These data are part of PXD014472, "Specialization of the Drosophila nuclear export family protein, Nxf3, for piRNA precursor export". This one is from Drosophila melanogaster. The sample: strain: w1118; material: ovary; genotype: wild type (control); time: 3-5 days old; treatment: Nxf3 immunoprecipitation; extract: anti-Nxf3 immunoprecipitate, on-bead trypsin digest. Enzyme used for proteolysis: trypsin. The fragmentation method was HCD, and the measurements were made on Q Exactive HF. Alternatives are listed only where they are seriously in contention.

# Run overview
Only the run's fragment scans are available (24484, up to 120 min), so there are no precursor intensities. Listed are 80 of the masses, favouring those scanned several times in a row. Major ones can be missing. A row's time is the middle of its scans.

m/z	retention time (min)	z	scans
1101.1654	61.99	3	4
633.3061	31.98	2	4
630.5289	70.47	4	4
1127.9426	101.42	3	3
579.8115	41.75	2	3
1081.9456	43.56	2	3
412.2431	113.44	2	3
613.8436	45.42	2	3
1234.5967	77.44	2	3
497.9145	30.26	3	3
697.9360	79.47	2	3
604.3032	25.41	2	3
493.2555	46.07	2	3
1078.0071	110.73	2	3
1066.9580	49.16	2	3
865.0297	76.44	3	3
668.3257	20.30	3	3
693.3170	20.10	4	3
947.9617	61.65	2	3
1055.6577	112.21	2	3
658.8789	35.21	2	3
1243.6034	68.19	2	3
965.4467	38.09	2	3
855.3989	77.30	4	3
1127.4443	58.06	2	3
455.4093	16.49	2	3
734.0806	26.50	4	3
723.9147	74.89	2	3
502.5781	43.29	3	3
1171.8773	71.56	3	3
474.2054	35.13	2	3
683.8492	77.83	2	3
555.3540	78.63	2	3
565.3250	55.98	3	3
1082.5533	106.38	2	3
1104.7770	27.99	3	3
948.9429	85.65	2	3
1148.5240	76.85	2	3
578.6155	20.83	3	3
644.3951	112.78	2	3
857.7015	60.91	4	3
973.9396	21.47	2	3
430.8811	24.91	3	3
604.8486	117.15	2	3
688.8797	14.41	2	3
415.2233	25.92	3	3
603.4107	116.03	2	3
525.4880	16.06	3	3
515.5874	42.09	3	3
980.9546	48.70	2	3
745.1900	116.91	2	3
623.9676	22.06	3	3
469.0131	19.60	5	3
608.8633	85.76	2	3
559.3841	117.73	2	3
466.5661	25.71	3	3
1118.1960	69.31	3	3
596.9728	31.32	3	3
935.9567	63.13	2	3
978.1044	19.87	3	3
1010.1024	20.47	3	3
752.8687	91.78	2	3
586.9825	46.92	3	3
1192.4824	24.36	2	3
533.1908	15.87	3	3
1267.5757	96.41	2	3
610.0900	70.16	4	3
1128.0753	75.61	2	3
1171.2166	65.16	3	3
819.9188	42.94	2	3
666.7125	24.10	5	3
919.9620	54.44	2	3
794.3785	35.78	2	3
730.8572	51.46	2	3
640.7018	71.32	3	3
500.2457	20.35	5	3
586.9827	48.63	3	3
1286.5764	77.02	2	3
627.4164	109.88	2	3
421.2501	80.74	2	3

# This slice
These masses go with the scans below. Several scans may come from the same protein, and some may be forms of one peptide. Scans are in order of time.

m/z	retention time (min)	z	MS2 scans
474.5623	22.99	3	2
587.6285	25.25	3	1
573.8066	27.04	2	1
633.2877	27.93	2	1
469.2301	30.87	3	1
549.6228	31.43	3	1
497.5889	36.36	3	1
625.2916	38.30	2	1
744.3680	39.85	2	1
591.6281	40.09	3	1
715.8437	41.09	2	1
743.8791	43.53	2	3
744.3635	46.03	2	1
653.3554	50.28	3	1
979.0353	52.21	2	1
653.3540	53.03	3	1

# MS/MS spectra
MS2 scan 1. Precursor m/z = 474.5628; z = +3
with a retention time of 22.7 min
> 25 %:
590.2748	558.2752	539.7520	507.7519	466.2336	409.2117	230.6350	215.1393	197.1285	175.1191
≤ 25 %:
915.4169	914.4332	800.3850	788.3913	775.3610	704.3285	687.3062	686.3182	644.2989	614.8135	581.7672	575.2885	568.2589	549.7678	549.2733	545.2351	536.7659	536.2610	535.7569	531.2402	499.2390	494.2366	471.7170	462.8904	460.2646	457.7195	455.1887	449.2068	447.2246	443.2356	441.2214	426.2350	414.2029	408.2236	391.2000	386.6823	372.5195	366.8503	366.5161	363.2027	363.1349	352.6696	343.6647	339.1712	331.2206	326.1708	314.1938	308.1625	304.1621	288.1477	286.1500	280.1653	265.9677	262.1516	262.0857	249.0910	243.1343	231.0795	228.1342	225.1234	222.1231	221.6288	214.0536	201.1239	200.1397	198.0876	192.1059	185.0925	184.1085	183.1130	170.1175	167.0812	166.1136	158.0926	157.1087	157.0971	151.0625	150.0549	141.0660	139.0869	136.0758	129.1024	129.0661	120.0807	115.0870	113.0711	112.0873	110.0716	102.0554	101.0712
Possible peptides:
1. ELTM[Oxidation]NIEDERR, probability 99%
Source protein: Myosin heavy chain, non-muscle (zip, Q99323)
Fragment ions:
102.0554 → a1
112.0873 → imm R-NH3
157.1087 → y1-H2O
158.0926 → y1-NH3
166.1136 → y2 2+
175.1191 → y1
200.1397 → internal NI-CO
215.1393 → a2
221.6288 → y3-H2O 2+
222.1231 → y3-NH3 2+
225.1234 → b2-H2O
228.1342 → internal NI
230.6350 → y3 2+
231.0795 → internal TM[Oxidation]-H2O
243.1343 → b2
249.0910 → internal TM[Oxidation]
262.0857 → internal M[Oxidation]N
286.1500 → internal ER
288.1477 → y4 2+
314.1938 → y2-NH3
326.1708 → b3-H2O
331.2206 → y2
343.6647 → y5-H2O 2+
352.6696 → y5 2+
363.1349 → internal TM[Oxidation]N
409.2117 → y6 2+
443.2356 → y3-NH3
457.7195 → y7-NH3 2+
460.2646 → y3
466.2336 → y7 2+
507.7519 → y8-CH4SO 2+
531.2402 → y8-NH3 2+
539.7520 → y8 2+
558.2752 → y9-CH4SO 2+
575.2885 → y4
581.7672 → y9-NH3 2+
590.2748 → y9 2+
686.3182 → y5-H2O
687.3062 → y5-NH3
704.3285 → y5
800.3850 → y6-NH3
914.4332 → y7-NH3

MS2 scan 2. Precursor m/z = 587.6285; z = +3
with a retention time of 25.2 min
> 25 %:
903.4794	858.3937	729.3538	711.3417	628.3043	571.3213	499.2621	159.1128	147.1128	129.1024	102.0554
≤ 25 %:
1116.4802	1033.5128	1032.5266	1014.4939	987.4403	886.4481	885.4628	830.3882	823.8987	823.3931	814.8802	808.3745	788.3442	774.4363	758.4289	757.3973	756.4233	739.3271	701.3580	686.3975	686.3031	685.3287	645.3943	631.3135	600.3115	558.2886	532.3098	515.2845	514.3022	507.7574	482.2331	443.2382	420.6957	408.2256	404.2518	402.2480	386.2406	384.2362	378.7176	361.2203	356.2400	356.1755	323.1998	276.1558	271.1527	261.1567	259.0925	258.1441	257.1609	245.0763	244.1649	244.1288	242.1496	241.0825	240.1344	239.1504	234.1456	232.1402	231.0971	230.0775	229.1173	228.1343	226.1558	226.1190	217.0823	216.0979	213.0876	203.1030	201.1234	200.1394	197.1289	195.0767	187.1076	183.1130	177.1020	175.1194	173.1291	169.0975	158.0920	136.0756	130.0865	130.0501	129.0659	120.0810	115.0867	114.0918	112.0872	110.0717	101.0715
Possible peptides:
1. RNLDETEEELQKEK, probability 99%
Source protein: Myosin heavy chain, non-muscle (zip, Q99323)
Fragment ions:
101.0715 → imm Q
102.0554 → imm E
112.0872 → imm R-NH3
129.1024 → y1-H2O
130.0865 → y1-NH3
147.1128 → y1
200.1394 → internal NL-CO
201.1234 → internal LD-CO
203.1030 → internal ET-CO
213.0876 → internal ET-H2O
217.0823 → internal DE-CO
228.1343 → internal NL
229.1173 → internal LD
231.0971 → internal ET
241.0825 → internal EE-H2O
242.1496 → internal LQ
245.0763 → internal DE
257.1609 → internal QK
258.1441 → y2-H2O
259.0925 → internal EE
271.1527 → b2
276.1558 → y2
323.1998 → y5 2+
356.1755 → b6-H2O 2+
356.2400 → a3
378.7176 → y6-H2O 2+
384.2362 → b3
386.2406 → y3-H2O
404.2518 → y3
420.6957 → b7-H2O 2+
443.2382 → y7-H2O 2+
482.2331 → b4-NH3
499.2621 → b4
507.7574 → y8-H2O 2+
514.3022 → y4-H2O
515.2845 → y4-NH3
532.3098 → y4
558.2886 → y9-H2O 2+
600.3115 → a5
628.3043 → b5
645.3943 → y5
701.3580 → a6
711.3417 → b6-H2O
729.3538 → b6
756.4233 → y6-H2O
774.4363 → y6
858.3937 → b7
885.4628 → y7-H2O
886.4481 → y7-NH3
903.4794 → y7
987.4403 → b8
1032.5266 → y8
1116.4802 → b9

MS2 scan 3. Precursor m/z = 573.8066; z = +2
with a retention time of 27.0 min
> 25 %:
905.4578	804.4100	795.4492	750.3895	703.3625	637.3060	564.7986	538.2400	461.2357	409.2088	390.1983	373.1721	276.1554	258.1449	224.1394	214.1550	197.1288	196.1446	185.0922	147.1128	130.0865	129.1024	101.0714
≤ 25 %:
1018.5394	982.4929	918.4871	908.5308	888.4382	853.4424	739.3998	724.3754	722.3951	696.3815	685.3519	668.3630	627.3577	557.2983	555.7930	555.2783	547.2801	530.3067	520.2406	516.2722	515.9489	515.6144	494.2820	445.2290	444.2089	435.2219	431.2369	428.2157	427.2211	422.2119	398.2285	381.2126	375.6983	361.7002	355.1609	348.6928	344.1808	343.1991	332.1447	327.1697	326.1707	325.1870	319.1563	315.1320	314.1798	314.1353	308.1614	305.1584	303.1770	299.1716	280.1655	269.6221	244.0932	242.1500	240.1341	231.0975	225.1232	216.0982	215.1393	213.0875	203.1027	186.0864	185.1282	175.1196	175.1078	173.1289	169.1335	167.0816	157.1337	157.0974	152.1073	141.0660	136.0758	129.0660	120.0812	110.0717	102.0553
Possible peptides:
1. QLTTELANEK, probability 99%
Source protein: Myosin heavy chain, non-muscle (zip, Q99323)
Fragment ions:
101.0714 → a1
102.0553 → imm E
129.1024 → y1-H2O
130.0865 → y1-NH3
147.1128 → y1
157.1337 → internal LA-CO
175.1078 → internal TT-CO
185.0922 → internal TT-H2O
185.1282 → internal LA
186.0864 → internal AN
197.1288 → internal LT-H2O
203.1027 → internal TT
213.0875 → internal TE-H2O
214.1550 → a2
215.1393 → internal LT
216.0982 → internal NE-CO
224.1394 → b2-H2O
225.1232 → b2-NH3
231.0975 → internal TE
242.1500 → b2
244.0932 → internal NE
258.1449 → y2-H2O
276.1554 → y2
299.1716 → internal LAN
314.1353 → internal TTE-H2O
315.1320 → internal ANE
325.1870 → b3-H2O
326.1707 → b3-NH3
332.1447 → internal TTE
343.1991 → b3
344.1808 → internal TEL
373.1721 → y3-NH3
390.1983 → y3
427.2211 → b4-NH3
428.2157 → internal ELAN
444.2089 → y4-NH3
445.2290 → internal LTTE
461.2357 → y4
555.2783 → b5-H2O
557.2983 → y5-NH3
564.7986 → precursor-H2O 2+
668.3630 → b6-H2O
685.3519 → y6-H2O
703.3625 → y6
739.3998 → b7-H2O
804.4100 → y7
853.4424 → b8-H2O
888.4382 → y8-NH3
905.4578 → y8
982.4929 → b9-H2O
1018.5394 → y9

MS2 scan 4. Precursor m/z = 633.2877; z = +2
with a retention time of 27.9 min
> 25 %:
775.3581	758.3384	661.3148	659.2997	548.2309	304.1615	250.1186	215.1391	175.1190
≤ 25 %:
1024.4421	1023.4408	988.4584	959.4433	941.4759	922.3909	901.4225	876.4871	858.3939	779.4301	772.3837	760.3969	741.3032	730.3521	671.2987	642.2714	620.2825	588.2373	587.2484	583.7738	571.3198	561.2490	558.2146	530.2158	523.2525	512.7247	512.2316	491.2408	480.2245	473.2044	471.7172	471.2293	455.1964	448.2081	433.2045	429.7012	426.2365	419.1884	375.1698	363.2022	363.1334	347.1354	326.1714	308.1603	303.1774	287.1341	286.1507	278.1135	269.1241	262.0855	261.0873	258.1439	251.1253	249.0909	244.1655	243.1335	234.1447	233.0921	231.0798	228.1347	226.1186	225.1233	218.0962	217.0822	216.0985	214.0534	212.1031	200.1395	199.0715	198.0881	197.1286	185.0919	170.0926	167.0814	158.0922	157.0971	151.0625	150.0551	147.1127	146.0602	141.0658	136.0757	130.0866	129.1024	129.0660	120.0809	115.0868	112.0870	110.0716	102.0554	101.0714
Against scan 1, the neutral mass is about 156.11 Da lighter. Shared peaks include that scan's b2 and y1. Moved by the same mass: that scan's y3 to 304.1615 (y2 here), y4 to 419.1884 (y3 here), y5 to 548.2309 (y4 here).
Possible peptides:
1. ELTM[Oxidation]NIEDER, probability 99%
Source protein: Myosin heavy chain, non-muscle (zip, Q99323)
Fragment ions:
102.0554 → a1
112.0870 → imm R-NH3
158.0922 → y1-NH3
175.1190 → y1
200.1395 → internal NI-CO
215.1391 → a2
225.1233 → b2-H2O
228.1347 → internal NI
231.0798 → internal TM[Oxidation]-H2O
243.1335 → b2
249.0909 → internal TM[Oxidation]
262.0855 → internal M[Oxidation]N
286.1507 → y2-H2O
287.1341 → y2-NH3
304.1615 → y2
326.1714 → b3-H2O
363.1334 → internal TM[Oxidation]N
375.1698 → internal M[Oxidation]NI
419.1884 → y3
473.2044 → b4-H2O
530.2158 → y4-H2O
548.2309 → y4
587.2484 → b5-H2O
588.2373 → b5-NH3
661.3148 → y5
758.3384 → y6-NH3
775.3581 → y6
858.3939 → y7-CH4SO
922.3909 → y7
959.4433 → y8-CH4SO
1023.4408 → y8
1024.4421 → y8 iso1

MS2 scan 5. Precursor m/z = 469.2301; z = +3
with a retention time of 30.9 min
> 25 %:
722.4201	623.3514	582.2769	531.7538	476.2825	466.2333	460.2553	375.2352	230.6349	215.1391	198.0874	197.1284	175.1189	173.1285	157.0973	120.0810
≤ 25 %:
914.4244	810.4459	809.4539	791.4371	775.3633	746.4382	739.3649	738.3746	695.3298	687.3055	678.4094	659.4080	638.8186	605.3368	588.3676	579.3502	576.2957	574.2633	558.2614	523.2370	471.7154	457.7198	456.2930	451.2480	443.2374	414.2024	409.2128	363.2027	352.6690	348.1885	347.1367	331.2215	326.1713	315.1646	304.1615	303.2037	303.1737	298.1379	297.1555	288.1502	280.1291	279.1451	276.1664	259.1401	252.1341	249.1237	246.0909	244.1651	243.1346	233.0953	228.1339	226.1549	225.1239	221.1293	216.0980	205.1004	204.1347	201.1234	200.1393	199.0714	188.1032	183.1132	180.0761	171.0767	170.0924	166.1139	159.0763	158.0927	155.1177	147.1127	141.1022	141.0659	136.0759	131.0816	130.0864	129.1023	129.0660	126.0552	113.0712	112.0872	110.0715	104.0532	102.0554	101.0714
Relative to scan 1, this peptide measures about 16.00 Da lighter. The peaks in common include scan 1's y1, y2, y2 2+, y3 2+, y4 2+, y5 2+, y6 2+ and y7 2+. Shifted by that mass, divided by the ion's charge: scan 1's y8 2+ to 531.7538, y9 2+ to 582.2769.
Possible peptides:
1. ELTMNIEDERR, probability 99%
Source protein: Myosin heavy chain, non-muscle (zip, Q99323)
Fragment ions:
102.0554 → a1
104.0532 → imm M
112.0872 → imm R-NH3
158.0927 → y1-NH3
166.1139 → y2 2+
175.1189 → y1
215.1391 → a2
225.1239 → b2-H2O
230.6349 → y3 2+
243.1346 → b2
279.1451 → y4-H2O 2+
288.1502 → y4 2+
326.1713 → b3-H2O
331.2215 → y2
347.1367 → internal TMN
352.6690 → y5 2+
409.2128 → y6 2+
443.2374 → y3-NH3
457.7198 → y7-NH3 2+
466.2333 → y7 2+
523.2370 → y8-NH3 2+
531.7538 → y8 2+
558.2614 → y4-NH3
582.2769 → y9 2+
638.8186 → y10 2+
687.3055 → y5-NH3
914.4244 → y7-NH3

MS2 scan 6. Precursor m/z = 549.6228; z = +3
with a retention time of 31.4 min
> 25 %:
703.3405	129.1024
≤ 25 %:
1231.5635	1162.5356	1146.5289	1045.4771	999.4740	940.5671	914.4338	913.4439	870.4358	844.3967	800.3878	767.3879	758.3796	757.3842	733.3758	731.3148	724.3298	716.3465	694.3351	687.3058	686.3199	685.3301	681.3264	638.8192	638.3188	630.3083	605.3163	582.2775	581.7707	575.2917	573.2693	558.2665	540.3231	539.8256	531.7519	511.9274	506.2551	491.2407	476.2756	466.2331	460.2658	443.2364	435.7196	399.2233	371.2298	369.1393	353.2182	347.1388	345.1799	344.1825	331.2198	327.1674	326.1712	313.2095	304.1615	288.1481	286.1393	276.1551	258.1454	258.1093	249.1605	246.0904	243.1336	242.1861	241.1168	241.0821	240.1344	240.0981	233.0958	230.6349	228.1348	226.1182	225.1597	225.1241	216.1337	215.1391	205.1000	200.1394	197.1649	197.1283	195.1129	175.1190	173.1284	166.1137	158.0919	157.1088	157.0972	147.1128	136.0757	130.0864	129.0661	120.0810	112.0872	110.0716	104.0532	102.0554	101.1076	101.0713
Against scan 5, this peptide measures about 241.18 Da heavier. Recurring here: that scan's y2, y2 2+, y3 2+, y4 2+, y7 2+, y8 2+, y9 2+ and y10 2+.
Possible peptides:
1. IKELTMNIEDERR, probability 99%
Source protein: Myosin heavy chain, non-muscle (zip, Q99323)
Fragment ions:
101.1076 → imm K
102.0554 → imm E
104.0532 → imm M
112.0872 → imm R-NH3
157.1088 → y1-H2O
158.0919 → y1-NH3
166.1137 → y2 2+
175.1190 → y1
197.1283 → internal LT-H2O
200.1394 → internal NI-CO
205.1000 → internal TM-CO
215.1391 → internal LT
225.1241 → internal EL-H2O
225.1597 → b2-NH3
228.1348 → internal NI
230.6349 → y3 2+
233.0958 → internal TM
240.1344 → internal KE-H2O
242.1861 → b2
243.1336 → internal EL
246.0904 → internal MN
258.1454 → internal KE
288.1481 → y4 2+
313.2095 → y2-H2O
326.1712 → internal ELT-H2O
331.2198 → y2
344.1825 → internal ELT
347.1388 → internal TMN
353.2182 → b3-H2O
371.2298 → b3
443.2364 → y3-NH3
460.2658 → y3
466.2331 → y7 2+
511.9274 → y12 3+
531.7519 → y8 2+
558.2665 → y4-NH3
573.2693 → y9-H2O 2+
575.2917 → y4
582.2775 → y9 2+
630.3083 → y10-NH3 2+
638.8192 → y10 2+
686.3199 → y5-H2O
687.3058 → y5-NH3
694.3351 → y11-H2O 2+
703.3405 → y11 2+
758.3796 → y12-H2O 2+
767.3879 → y12 2+
800.3878 → y6-NH3
913.4439 → y7-H2O
914.4338 → y7-NH3
1045.4771 → y8-NH3
1146.5289 → y9-NH3

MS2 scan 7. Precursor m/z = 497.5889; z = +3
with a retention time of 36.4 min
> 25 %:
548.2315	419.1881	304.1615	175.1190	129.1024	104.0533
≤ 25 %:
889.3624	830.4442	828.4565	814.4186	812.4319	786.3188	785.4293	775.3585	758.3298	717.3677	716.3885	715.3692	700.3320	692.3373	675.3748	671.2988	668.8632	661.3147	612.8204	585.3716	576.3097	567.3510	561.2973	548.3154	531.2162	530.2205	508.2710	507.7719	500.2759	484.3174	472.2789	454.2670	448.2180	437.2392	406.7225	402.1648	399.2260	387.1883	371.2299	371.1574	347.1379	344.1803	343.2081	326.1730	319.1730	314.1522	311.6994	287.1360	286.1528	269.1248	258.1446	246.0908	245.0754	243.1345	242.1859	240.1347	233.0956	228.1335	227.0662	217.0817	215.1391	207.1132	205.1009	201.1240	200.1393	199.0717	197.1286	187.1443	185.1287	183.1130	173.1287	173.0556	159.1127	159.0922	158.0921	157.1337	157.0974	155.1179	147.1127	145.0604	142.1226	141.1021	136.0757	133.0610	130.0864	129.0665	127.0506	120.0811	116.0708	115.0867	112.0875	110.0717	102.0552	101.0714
Relative to scan 6, this peptide measures about 156.10 Da lighter. Recurring here: scan 6's b2, b3 and y1. Moved by the same mass: scan 6's y3 to 304.1615 (y2 here), y4 to 419.1881 (y3 here).
Possible peptides:
1. IKELTMNIEDER, probability 98%
Source protein: Myosin heavy chain, non-muscle (zip, Q99323)
Fragment ions:
102.0552 → imm E
104.0533 → imm M
112.0875 → imm R-NH3
158.0921 → y1-NH3
175.1190 → y1
187.1443 → internal LT-CO
197.1286 → internal LT-H2O
200.1393 → internal NI-CO
205.1009 → internal TM-CO
215.1391 → internal LT
217.0817 → internal ED-CO
227.0662 → internal ED-H2O
228.1335 → internal NI
233.0956 → internal TM
240.1347 → internal KE-H2O
242.1859 → b2
243.1345 → internal EL
245.0754 → internal ED
246.0908 → internal MN
258.1446 → internal KE
286.1528 → y2-H2O
287.1360 → y2-NH3
304.1615 → y2
326.1730 → internal ELT-H2O
344.1803 → internal ELT
347.1379 → internal TMN
371.2299 → b3
402.1648 → y3-NH3
406.7225 → b7-H2O 2+
419.1881 → y3
472.2789 → internal KELT
484.3174 → b4
530.2205 → y4-H2O
548.2315 → y4
567.3510 → b5-H2O
661.3147 → y5
758.3298 → y6-NH3
775.3585 → y6
812.4319 → b7-H2O
830.4442 → b7

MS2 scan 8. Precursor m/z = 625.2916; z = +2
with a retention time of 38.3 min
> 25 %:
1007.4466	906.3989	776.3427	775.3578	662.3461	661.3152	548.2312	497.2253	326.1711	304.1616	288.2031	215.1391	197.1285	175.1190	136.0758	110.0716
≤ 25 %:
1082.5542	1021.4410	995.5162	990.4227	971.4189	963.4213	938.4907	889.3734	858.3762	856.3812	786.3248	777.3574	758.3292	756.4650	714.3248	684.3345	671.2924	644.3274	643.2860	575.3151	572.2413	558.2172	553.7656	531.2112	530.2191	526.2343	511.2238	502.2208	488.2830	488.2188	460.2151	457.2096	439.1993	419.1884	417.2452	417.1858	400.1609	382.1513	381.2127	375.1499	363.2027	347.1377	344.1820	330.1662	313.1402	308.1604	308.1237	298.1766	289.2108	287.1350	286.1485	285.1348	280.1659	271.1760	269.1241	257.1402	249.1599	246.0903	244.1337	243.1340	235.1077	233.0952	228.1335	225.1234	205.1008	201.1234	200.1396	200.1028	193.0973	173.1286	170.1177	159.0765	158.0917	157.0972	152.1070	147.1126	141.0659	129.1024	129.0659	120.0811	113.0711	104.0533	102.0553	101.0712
Compared with scan 4, this peptide measures about 15.99 Da lighter. The peaks in common include scan 4's b2, y1, y2, y3, y4, y5 and y6. Moved by the same mass: scan 4's y7 to 906.3989, y8 to 1007.4466.
Possible peptides:
1. ELTMNIEDER, probability 99%
Source protein: Myosin heavy chain, non-muscle (zip, Q99323)
Fragment ions:
102.0553 → a1
104.0533 → imm M
158.0917 → y1-NH3
175.1190 → y1
200.1396 → internal NI-CO
205.1008 → internal TM-CO
215.1391 → a2
225.1234 → b2-H2O
228.1335 → internal NI
233.0952 → internal TM
243.1340 → b2
246.0903 → internal MN
286.1485 → y2-H2O
287.1350 → y2-NH3
304.1616 → y2
326.1711 → b3-H2O
344.1820 → b3
347.1377 → internal TMN
419.1884 → y3
457.2096 → b4-H2O
488.2188 → internal MNIE
530.2191 → y4-H2O
548.2312 → y4
572.2413 → b5-NH3
661.3152 → y5
684.3345 → b6-H2O
758.3292 → y6-NH3
775.3578 → y6
889.3734 → y7-NH3
906.3989 → y7
990.4227 → y8-NH3
1007.4466 → y8

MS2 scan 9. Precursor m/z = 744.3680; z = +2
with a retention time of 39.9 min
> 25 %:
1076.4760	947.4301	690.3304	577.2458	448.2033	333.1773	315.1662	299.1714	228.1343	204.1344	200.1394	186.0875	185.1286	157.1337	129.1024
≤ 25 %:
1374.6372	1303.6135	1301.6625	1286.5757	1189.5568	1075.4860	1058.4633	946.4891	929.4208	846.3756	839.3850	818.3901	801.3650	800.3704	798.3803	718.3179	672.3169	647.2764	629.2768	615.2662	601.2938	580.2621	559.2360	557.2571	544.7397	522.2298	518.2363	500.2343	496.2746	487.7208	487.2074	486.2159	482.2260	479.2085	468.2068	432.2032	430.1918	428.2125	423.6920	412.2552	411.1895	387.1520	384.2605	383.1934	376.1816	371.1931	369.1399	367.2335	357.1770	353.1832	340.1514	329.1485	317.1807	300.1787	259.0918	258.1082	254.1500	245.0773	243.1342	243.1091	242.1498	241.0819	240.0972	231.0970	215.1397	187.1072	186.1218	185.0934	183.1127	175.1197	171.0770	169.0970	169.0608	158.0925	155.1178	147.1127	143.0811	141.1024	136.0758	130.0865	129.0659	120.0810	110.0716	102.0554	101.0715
Possible peptides:
1. IANLEEQLEN[Deamidated]EGK, probability 99%
Source protein: Myosin heavy chain, non-muscle (zip, Q99323)
Fragment ions:
101.0715 → imm Q
102.0554 → imm E
129.1024 → y1-H2O
130.0865 → y1-NH3
147.1127 → y1
157.1337 → a2
158.0925 → internal AN-CO
185.1286 → b2
186.0875 → internal AN
186.1218 → y2-H2O
187.1072 → y2-NH3
200.1394 → internal NL-CO
204.1344 → y2
215.1397 → internal LE-CO
228.1343 → internal NL
231.0970 → internal EE-CO
240.0972 → internal EQ-H2O
241.0819 → internal EE-H2O
242.1498 → internal QL
243.1342 → internal LE
245.0773 → internal EN[Deamidated]
258.1082 → internal EQ
259.0918 → internal EE
299.1714 → b3
315.1662 → y3-H2O
333.1773 → y3
353.1832 → internal EQL-H2O
357.1770 → internal NLE
369.1399 → internal EEQ-H2O
371.1931 → internal EQL
384.2605 → a4
387.1520 → internal EEQ
412.2552 → b4
428.2125 → internal ANLE
430.1918 → y4-H2O
448.2033 → y4
486.2159 → internal NLEE
487.2074 → internal LEN[Deamidated]E
500.2343 → internal LEEQ
559.2360 → y5-H2O
577.2458 → y5
672.3169 → y6-H2O
690.3304 → y6
801.3650 → y7-NH3
818.3901 → y7
929.4208 → y8-H2O
947.4301 → y8
1058.4633 → y9-H2O
1076.4760 → y9
1189.5568 → y10
1286.5757 → y11-NH3
1374.6372 → y12

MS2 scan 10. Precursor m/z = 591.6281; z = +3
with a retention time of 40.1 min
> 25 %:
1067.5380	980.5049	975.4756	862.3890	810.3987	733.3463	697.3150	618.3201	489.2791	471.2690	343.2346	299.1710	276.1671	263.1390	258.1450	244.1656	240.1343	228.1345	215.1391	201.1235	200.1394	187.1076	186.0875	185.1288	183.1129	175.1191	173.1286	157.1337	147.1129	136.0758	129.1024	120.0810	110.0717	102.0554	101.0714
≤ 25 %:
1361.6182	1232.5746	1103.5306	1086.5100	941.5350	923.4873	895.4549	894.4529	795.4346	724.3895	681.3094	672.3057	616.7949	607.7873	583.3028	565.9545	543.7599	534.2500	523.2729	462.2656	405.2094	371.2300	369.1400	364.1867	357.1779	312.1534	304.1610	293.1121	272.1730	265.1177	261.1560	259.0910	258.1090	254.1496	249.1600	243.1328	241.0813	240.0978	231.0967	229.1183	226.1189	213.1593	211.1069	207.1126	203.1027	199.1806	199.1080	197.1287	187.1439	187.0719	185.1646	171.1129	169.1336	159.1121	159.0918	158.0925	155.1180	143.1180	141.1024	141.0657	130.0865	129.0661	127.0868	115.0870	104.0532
Against scan 9, this peptide measures about 285.14 Da heavier. Shared peaks include scan 9's b2 and b3. Shifted by that mass: scan 9's y2 to 489.2791 (y4 here), y3 to 618.3201 (y5 here), y4 to 733.3463 (y6 here), y5 to 862.3890 (y7 here), y6 to 975.4756 (y8 here).
Possible peptides:
1. IANLEEQLEN[Deamidated]EGKER, probability 99%
Source protein: Myosin heavy chain, non-muscle (zip, Q99323)
Fragment ions:
101.0714 → imm Q
102.0554 → imm E
157.1337 → a2
158.0925 → y1-NH3
175.1191 → y1
185.1288 → b2
299.1710 → b3
304.1610 → y2
357.1779 → internal NLE
471.2690 → y4-H2O
489.2791 → y4
543.7599 → y9-NH3 2+
607.7873 → y10-H2O 2+
616.7949 → y10 2+
618.3201 → y5
672.3057 → y11-H2O 2+
681.3094 → y11 2+
733.3463 → y6
862.3890 → y7
894.4529 → b8-NH3
975.4756 → y8
1086.5100 → y9-NH3
1103.5306 → y9
1232.5746 → y10
1361.6182 → y11

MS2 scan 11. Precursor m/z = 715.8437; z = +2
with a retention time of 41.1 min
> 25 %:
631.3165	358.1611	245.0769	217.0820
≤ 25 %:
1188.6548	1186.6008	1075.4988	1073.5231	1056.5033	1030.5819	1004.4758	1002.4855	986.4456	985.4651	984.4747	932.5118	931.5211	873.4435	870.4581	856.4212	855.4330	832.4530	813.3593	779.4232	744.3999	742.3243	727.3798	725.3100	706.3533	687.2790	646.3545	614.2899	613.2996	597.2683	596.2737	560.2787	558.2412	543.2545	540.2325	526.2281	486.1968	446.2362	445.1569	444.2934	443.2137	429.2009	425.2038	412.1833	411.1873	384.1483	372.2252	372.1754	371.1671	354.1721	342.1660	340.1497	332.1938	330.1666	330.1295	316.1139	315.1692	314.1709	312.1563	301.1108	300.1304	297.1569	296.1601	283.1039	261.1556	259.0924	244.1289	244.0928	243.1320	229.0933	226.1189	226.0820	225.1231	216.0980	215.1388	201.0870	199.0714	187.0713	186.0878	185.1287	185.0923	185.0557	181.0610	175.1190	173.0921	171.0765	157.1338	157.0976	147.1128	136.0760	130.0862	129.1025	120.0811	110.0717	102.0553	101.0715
Possible peptides:
1. DELAEEIANNANK, probability 99%
Source protein: Myosin heavy chain, non-muscle (zip, Q99323)
Fragment ions:
102.0553 → imm E
129.1025 → y1-H2O
130.0862 → y1-NH3
147.1128 → y1
157.1338 → internal LA-CO
173.0921 → internal AE-CO
185.1287 → internal LA
186.0878 → internal AN
201.0870 → internal AE
215.1388 → internal EL-CO
217.0820 → a2
225.1231 → internal EL-H2O
229.0933 → internal NN
243.1320 → internal EL
244.1289 → y2-NH3
245.0769 → b2
259.0924 → internal EE
261.1556 → y2
296.1601 → internal ELA-H2O
300.1304 → internal ANN
314.1709 → internal ELA
315.1692 → y3-NH3
330.1295 → internal AEE
330.1666 → a3
332.1938 → y3
340.1497 → b3-H2O
358.1611 → b3
371.1671 → internal ANNA
372.1754 → internal EEI
411.1873 → b4-H2O
429.2009 → b4
443.2137 → internal ELAE
446.2362 → y4
540.2325 → b5-H2O
543.2545 → y5-NH3
558.2412 → b5
560.2787 → y5
614.2899 → y6-NH3
631.3165 → y6
687.2790 → b6
727.3798 → y7-NH3
744.3999 → y7
855.4330 → y8-H2O
856.4212 → y8-NH3
873.4435 → y8
984.4747 → y9-H2O
1002.4855 → y9
1056.5033 → y10-NH3
1073.5231 → y10
1186.6008 → y11

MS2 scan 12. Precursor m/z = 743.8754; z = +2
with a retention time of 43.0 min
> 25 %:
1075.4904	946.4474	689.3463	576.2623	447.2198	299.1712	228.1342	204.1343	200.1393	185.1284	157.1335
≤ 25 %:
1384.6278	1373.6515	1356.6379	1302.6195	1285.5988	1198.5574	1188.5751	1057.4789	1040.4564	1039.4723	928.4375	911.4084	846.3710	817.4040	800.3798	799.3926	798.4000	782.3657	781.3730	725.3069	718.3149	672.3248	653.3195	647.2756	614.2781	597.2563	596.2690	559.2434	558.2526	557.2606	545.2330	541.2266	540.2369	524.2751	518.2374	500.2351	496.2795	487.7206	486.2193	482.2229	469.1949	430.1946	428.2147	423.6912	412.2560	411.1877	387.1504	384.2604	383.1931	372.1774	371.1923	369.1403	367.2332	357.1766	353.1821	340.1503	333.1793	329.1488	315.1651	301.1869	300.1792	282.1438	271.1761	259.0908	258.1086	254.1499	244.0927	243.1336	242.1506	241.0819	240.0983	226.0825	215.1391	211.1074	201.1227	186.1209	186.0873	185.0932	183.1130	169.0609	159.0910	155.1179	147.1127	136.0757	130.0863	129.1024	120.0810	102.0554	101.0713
Relative to scan 9, the neutral mass is about 0.99 Da lighter. The peaks in common include scan 9's b2, b3, b4, y1, y2 and y3. Moved by the same mass: that scan's y4 to 447.2198, y5 to 576.2623, y6 to 689.3463, y7 to 817.4040, y8 to 946.4474.
Possible peptides:
1. IANLEEQLENEGK, probability 99%
Source protein: Myosin heavy chain, non-muscle (zip, Q99323)
Fragment ions:
101.0713 → imm Q
102.0554 → imm E
129.1024 → y1-H2O
130.0863 → y1-NH3
147.1127 → y1
157.1335 → a2
185.1284 → b2
186.0873 → internal AN
200.1393 → internal NL-CO
204.1343 → y2
215.1391 → internal LE-CO
226.0825 → internal EN-H2O
228.1342 → internal NL
240.0983 → internal EQ-H2O
241.0819 → internal EE-H2O
242.1506 → internal QL
243.1336 → internal LE
244.0927 → internal EN
258.1086 → internal EQ
259.0908 → internal EE
271.1761 → a3
282.1438 → b3-NH3
299.1712 → b3
315.1651 → y3-H2O
333.1793 → y3
353.1821 → internal EQL-H2O
357.1766 → internal NLE
369.1403 → internal EEQ-H2O
371.1923 → internal EQL
372.1774 → internal LEE
384.2604 → a4
387.1504 → internal EEQ
412.2560 → b4
428.2147 → internal ANLE
430.1946 → y4-NH3
447.2198 → y4
486.2193 → internal NLEE
500.2351 → internal LEEQ
524.2751 → b5-NH3
558.2526 → y5-H2O
576.2623 → y5
653.3195 → b6-NH3
672.3248 → y6-NH3
689.3463 → y6
781.3730 → b7-NH3
798.4000 → b7
799.3926 → y7-H2O
800.3798 → y7-NH3
817.4040 → y7
928.4375 → y8-H2O
946.4474 → y8
1057.4789 → y9-H2O
1075.4904 → y9
1188.5751 → y10
1285.5988 → y11-NH3
1302.6195 → y11
1356.6379 → y12-NH3
1373.6515 → y12

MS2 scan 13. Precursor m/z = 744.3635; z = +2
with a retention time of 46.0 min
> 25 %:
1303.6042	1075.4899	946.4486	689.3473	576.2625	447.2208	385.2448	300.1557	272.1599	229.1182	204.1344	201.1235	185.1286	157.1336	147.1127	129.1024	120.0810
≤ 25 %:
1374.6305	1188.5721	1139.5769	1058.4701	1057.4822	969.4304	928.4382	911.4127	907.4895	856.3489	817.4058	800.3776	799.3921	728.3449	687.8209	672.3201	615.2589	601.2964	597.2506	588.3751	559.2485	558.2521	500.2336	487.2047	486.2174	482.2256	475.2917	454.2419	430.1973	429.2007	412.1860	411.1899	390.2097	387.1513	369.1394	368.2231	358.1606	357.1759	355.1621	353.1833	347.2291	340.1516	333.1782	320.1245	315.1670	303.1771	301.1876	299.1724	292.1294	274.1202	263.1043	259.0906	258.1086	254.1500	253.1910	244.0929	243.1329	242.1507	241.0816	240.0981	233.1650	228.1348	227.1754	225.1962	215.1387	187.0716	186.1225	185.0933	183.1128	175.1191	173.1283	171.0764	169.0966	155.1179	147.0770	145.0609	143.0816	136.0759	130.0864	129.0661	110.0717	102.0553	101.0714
Same precursor as scan 9, but 6 min later. A modification may sit on another residue here, which would move the fragments between the two sites. The peaks in common include scan 9's b2, y1, y2, y3 and y12.
Possible peptides:
1. IAN[Deamidated]LEEQLENEGK, probability 99%
Source protein: Myosin heavy chain, non-muscle (zip, Q99323)
Fragment ions:
101.0714 → imm Q
102.0553 → imm E
129.1024 → y1-H2O
130.0864 → y1-NH3
147.1127 → y1
157.1336 → a2
185.1286 → b2
186.1225 → y2-H2O
187.0716 → internal AN[Deamidated]
201.1235 → internal N[Deamidated]L-CO
204.1344 → y2
215.1387 → internal LE-CO
229.1182 → internal N[Deamidated]L
240.0981 → internal EQ-H2O
241.0816 → internal EE-H2O
242.1507 → internal QL
243.1329 → internal LE
244.0929 → internal EN
258.1086 → internal EQ
259.0906 → internal EE
272.1599 → a3
300.1557 → b3
315.1670 → y3-H2O
333.1782 → y3
340.1516 → internal N[Deamidated]LE-H2O
357.1759 → internal LEN
358.1606 → internal N[Deamidated]LE
369.1394 → internal EEQ-H2O
387.1513 → internal EEQ
429.2007 → internal AN[Deamidated]LE
430.1973 → y4-NH3
447.2208 → y4
486.2174 → internal LENE
487.2047 → internal N[Deamidated]LEE
500.2336 → internal LEEQ
558.2521 → y5-H2O
576.2625 → y5
672.3201 → y6-NH3
687.8209 → y12 2+
689.3473 → y6
800.3776 → y7-NH3
817.4058 → y7
928.4382 → y8-H2O
946.4486 → y8
1057.4822 → y9-H2O
1058.4701 → y9-NH3
1075.4899 → y9
1188.5721 → y10
1303.6042 → y11
1374.6305 → y12

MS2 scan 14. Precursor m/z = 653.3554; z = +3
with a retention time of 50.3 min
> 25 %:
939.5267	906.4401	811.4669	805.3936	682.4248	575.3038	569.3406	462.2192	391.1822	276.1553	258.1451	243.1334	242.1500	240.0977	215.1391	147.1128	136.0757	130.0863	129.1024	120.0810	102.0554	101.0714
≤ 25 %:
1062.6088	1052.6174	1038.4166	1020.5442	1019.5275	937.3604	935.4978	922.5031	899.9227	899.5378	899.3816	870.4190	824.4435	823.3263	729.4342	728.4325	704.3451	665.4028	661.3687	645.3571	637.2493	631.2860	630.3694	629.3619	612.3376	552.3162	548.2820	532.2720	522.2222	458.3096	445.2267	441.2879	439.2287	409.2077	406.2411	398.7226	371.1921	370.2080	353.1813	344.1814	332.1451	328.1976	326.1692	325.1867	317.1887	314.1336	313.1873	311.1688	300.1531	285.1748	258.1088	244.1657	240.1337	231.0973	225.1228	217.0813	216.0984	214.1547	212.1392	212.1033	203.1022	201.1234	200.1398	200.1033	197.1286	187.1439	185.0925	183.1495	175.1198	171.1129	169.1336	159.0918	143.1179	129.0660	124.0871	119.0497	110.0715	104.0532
Possible peptides:
1. KAQLQIEQLTTELAN[Deamidated]EK, probability 99%
Source protein: Myosin heavy chain, non-muscle (zip, Q99323)
Fragment ions:
101.0714 → imm Q
102.0554 → imm E
129.1024 → y1-H2O
130.0863 → y1-NH3
147.1128 → y1
185.0925 → internal TT-H2O
187.1439 → internal LT-CO
197.1286 → internal LT-H2O
200.1033 → internal AQ
200.1398 → b2
203.1022 → internal TT
212.1392 → b4-H2O 2+
214.1547 → internal QL-CO
215.1391 → internal LT
225.1228 → internal IE-H2O
231.0973 → internal TE
240.0977 → internal EQ-H2O
242.1500 → internal QL
243.1334 → internal IE
258.1088 → internal EQ
258.1451 → y2-H2O
276.1553 → y2
285.1748 → b5 2+
300.1531 → internal LAN[Deamidated]
311.1688 → b3-NH3
313.1873 → internal AQL
314.1336 → internal TTE-H2O
326.1692 → internal TEL-H2O
328.1976 → b3
332.1451 → internal TTE
344.1814 → internal TEL
353.1813 → internal QIE-H2O
370.2080 → internal QLQ
371.1921 → internal QIE
391.1822 → y3
406.2411 → b7 2+
445.2267 → internal LTTE
462.2192 → y4
552.3162 → b5-NH3
569.3406 → b5
575.3038 → y5
665.4028 → b6-NH3
682.4248 → b6
704.3451 → y6
805.3936 → y7
811.4669 → b7
906.4401 → y8
922.5031 → b8-NH3
939.5267 → b8
1019.5275 → y9
1052.6174 → b9

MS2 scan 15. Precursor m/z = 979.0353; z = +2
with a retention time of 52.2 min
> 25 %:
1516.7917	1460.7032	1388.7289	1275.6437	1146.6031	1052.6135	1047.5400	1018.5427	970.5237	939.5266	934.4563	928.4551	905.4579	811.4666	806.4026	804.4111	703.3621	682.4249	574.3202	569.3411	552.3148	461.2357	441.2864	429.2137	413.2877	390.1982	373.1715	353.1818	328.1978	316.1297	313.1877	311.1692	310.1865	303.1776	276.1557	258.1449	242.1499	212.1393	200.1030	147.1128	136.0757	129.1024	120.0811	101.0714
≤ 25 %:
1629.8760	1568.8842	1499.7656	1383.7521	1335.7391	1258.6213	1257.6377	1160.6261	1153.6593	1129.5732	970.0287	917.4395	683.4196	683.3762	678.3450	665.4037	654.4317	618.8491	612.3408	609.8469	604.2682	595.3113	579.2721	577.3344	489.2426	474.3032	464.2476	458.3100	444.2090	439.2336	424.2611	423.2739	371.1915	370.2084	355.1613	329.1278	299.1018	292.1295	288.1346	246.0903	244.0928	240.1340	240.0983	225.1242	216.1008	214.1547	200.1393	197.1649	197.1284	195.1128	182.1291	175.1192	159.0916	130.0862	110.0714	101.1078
Against scan 14, the neutral mass is about 0.99 Da lighter. The peaks in common include scan 14's b3, b5, b6, b7, b8, b9, y1 and y2. Shifted by that mass: that scan's y3 to 390.1982, y4 to 461.2357, y5 to 574.3202, y6 to 703.3621, y7 to 804.4111.
Possible peptides:
1. KAQLQIEQLTTELANEK, probability 99%
Source protein: Myosin heavy chain, non-muscle (zip, Q99323)
Fragment ions:
101.0714 → imm Q
101.1078 → a1
129.1024 → y1-H2O
130.0862 → y1-NH3
147.1128 → y1
182.1291 → b2-H2O
200.1030 → internal AQ
200.1393 → b2
214.1547 → internal QL-CO
242.1499 → internal QL
244.0928 → internal NE
258.1449 → y2-H2O
276.1557 → y2
310.1865 → b3-H2O
311.1692 → b3-NH3
313.1877 → internal AQL
328.1978 → b3
353.1818 → internal QIE-H2O
370.2084 → internal QLQ
371.1915 → internal QIE
373.1715 → y3-NH3
390.1982 → y3
413.2877 → a4
423.2739 → b4-H2O
441.2864 → b4
444.2090 → y4-NH3
461.2357 → y4
552.3148 → b5-NH3
569.3411 → b5
574.3202 → y5
577.3344 → b10 2+
618.8491 → b11-H2O 2+
654.4317 → a6
665.4037 → b6-NH3
682.4249 → b6
683.3762 → b12-H2O 2+
703.3621 → y6
804.4111 → y7
811.4666 → b7
905.4579 → y8
939.5266 → b8
970.0287 → precursor-H2O 2+
970.5237 → precursor-NH3 2+
1018.5427 → y9
1052.6135 → b9
1129.5732 → y10-NH3
1146.6031 → y10
1153.6593 → b10
1257.6377 → y11-H2O
1258.6213 → y11-NH3
1275.6437 → y11
1383.7521 → b12
1388.7289 → y12
1499.7656 → y13-NH3
1516.7917 → y13
1629.8760 → y14

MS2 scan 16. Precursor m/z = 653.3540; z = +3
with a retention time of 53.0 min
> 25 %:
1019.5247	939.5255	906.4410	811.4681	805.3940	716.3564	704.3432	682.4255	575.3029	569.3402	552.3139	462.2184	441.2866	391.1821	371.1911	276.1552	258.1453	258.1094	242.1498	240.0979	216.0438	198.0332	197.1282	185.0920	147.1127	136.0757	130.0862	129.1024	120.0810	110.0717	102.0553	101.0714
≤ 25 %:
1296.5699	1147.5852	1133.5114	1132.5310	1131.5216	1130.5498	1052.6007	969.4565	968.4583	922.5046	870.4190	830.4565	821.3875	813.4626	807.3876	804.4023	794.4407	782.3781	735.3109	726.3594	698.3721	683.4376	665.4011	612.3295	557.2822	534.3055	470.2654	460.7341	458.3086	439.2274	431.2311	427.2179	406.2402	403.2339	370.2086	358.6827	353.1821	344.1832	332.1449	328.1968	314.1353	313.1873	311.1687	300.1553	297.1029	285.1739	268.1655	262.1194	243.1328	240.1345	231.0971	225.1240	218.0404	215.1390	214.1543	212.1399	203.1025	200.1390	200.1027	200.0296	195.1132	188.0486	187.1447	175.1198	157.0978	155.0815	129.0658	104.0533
Same precursor as scan 14, but 3 min later. Shared peaks include that scan's y2, y3, y4, y5, y6, y7, y8 and y9.
Possible peptides:
1. KAQLQIEQLTTELAN[Deamidated]EK, probability 99%
Source protein: Myosin heavy chain, non-muscle (zip, Q99323)
Fragment ions:
101.0714 → imm Q
102.0553 → imm E
129.1024 → y1-H2O
130.0862 → y1-NH3
147.1127 → y1
185.0920 → internal TT-H2O
187.1447 → internal LT-CO
197.1282 → internal LT-H2O
200.1027 → internal AQ
200.1390 → b2
203.1025 → internal TT
212.1399 → b4-H2O 2+
214.1543 → internal QL-CO
215.1390 → internal LT
225.1240 → internal IE-H2O
231.0971 → internal TE
240.0979 → internal EQ-H2O
242.1498 → internal QL
243.1328 → internal IE
258.1094 → internal EQ
258.1453 → y2-H2O
276.1552 → y2
285.1739 → b5 2+
300.1553 → internal LAN[Deamidated]
311.1687 → b3-NH3
313.1873 → internal AQL
314.1353 → internal TTE-H2O
328.1968 → b3
332.1449 → internal TTE
344.1832 → internal TEL
353.1821 → internal QIE-H2O
370.2086 → internal QLQ
371.1911 → internal QIE
391.1821 → y3
406.2402 → b7 2+
441.2866 → b4
462.2184 → y4
470.2654 → b8 2+
552.3139 → b5-NH3
569.3402 → b5
575.3029 → y5
665.4011 → b6-NH3
682.4255 → b6
704.3432 → y6
794.4407 → b7-NH3
805.3940 → y7
811.4681 → b7
906.4410 → y8
922.5046 → b8-NH3
939.5255 → b8
1019.5247 → y9
1052.6007 → b9
1130.5498 → y10-NH3
1147.5852 → y10

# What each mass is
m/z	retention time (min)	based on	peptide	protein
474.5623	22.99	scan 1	ELTM[Oxidation]NIEDERR	zip
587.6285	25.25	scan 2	RNLDETEEELQKEK	zip
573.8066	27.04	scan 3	QLTTELANEK	zip
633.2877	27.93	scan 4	ELTM[Oxidation]NIEDER	zip
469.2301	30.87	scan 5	ELTMNIEDERR	zip
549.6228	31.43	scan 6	IKELTMNIEDERR	zip
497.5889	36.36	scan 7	IKELTMNIEDER	zip
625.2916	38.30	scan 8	ELTMNIEDER	zip
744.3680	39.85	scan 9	IANLEEQLEN[Deamidated]EGK	zip
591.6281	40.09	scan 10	IANLEEQLEN[Deamidated]EGKER	zip
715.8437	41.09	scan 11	DELAEEIANNANK	zip
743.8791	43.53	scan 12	IANLEEQLENEGK	zip
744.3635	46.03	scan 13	IAN[Deamidated]LEEQLENEGK	zip
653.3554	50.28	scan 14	KAQLQIEQLTTELAN[Deamidated]EK	zip
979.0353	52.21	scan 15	KAQLQIEQLTTELANEK	zip
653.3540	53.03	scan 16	KAQLQIEQLTTELAN[Deamidated]EK	zip

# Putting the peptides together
- Scans 1, 2, 3, 4, 5, 6, 7, 8, 9, 10, 11, 12, 13, 14, 15 and 16: 10 peptides of Myosin heavy chain, non-muscle (zip, Q99323). These scans cover residues 1795-1807, 1845-1861, 1907-1921, 1935-1947 and 1968-1981 of its 2057 residues.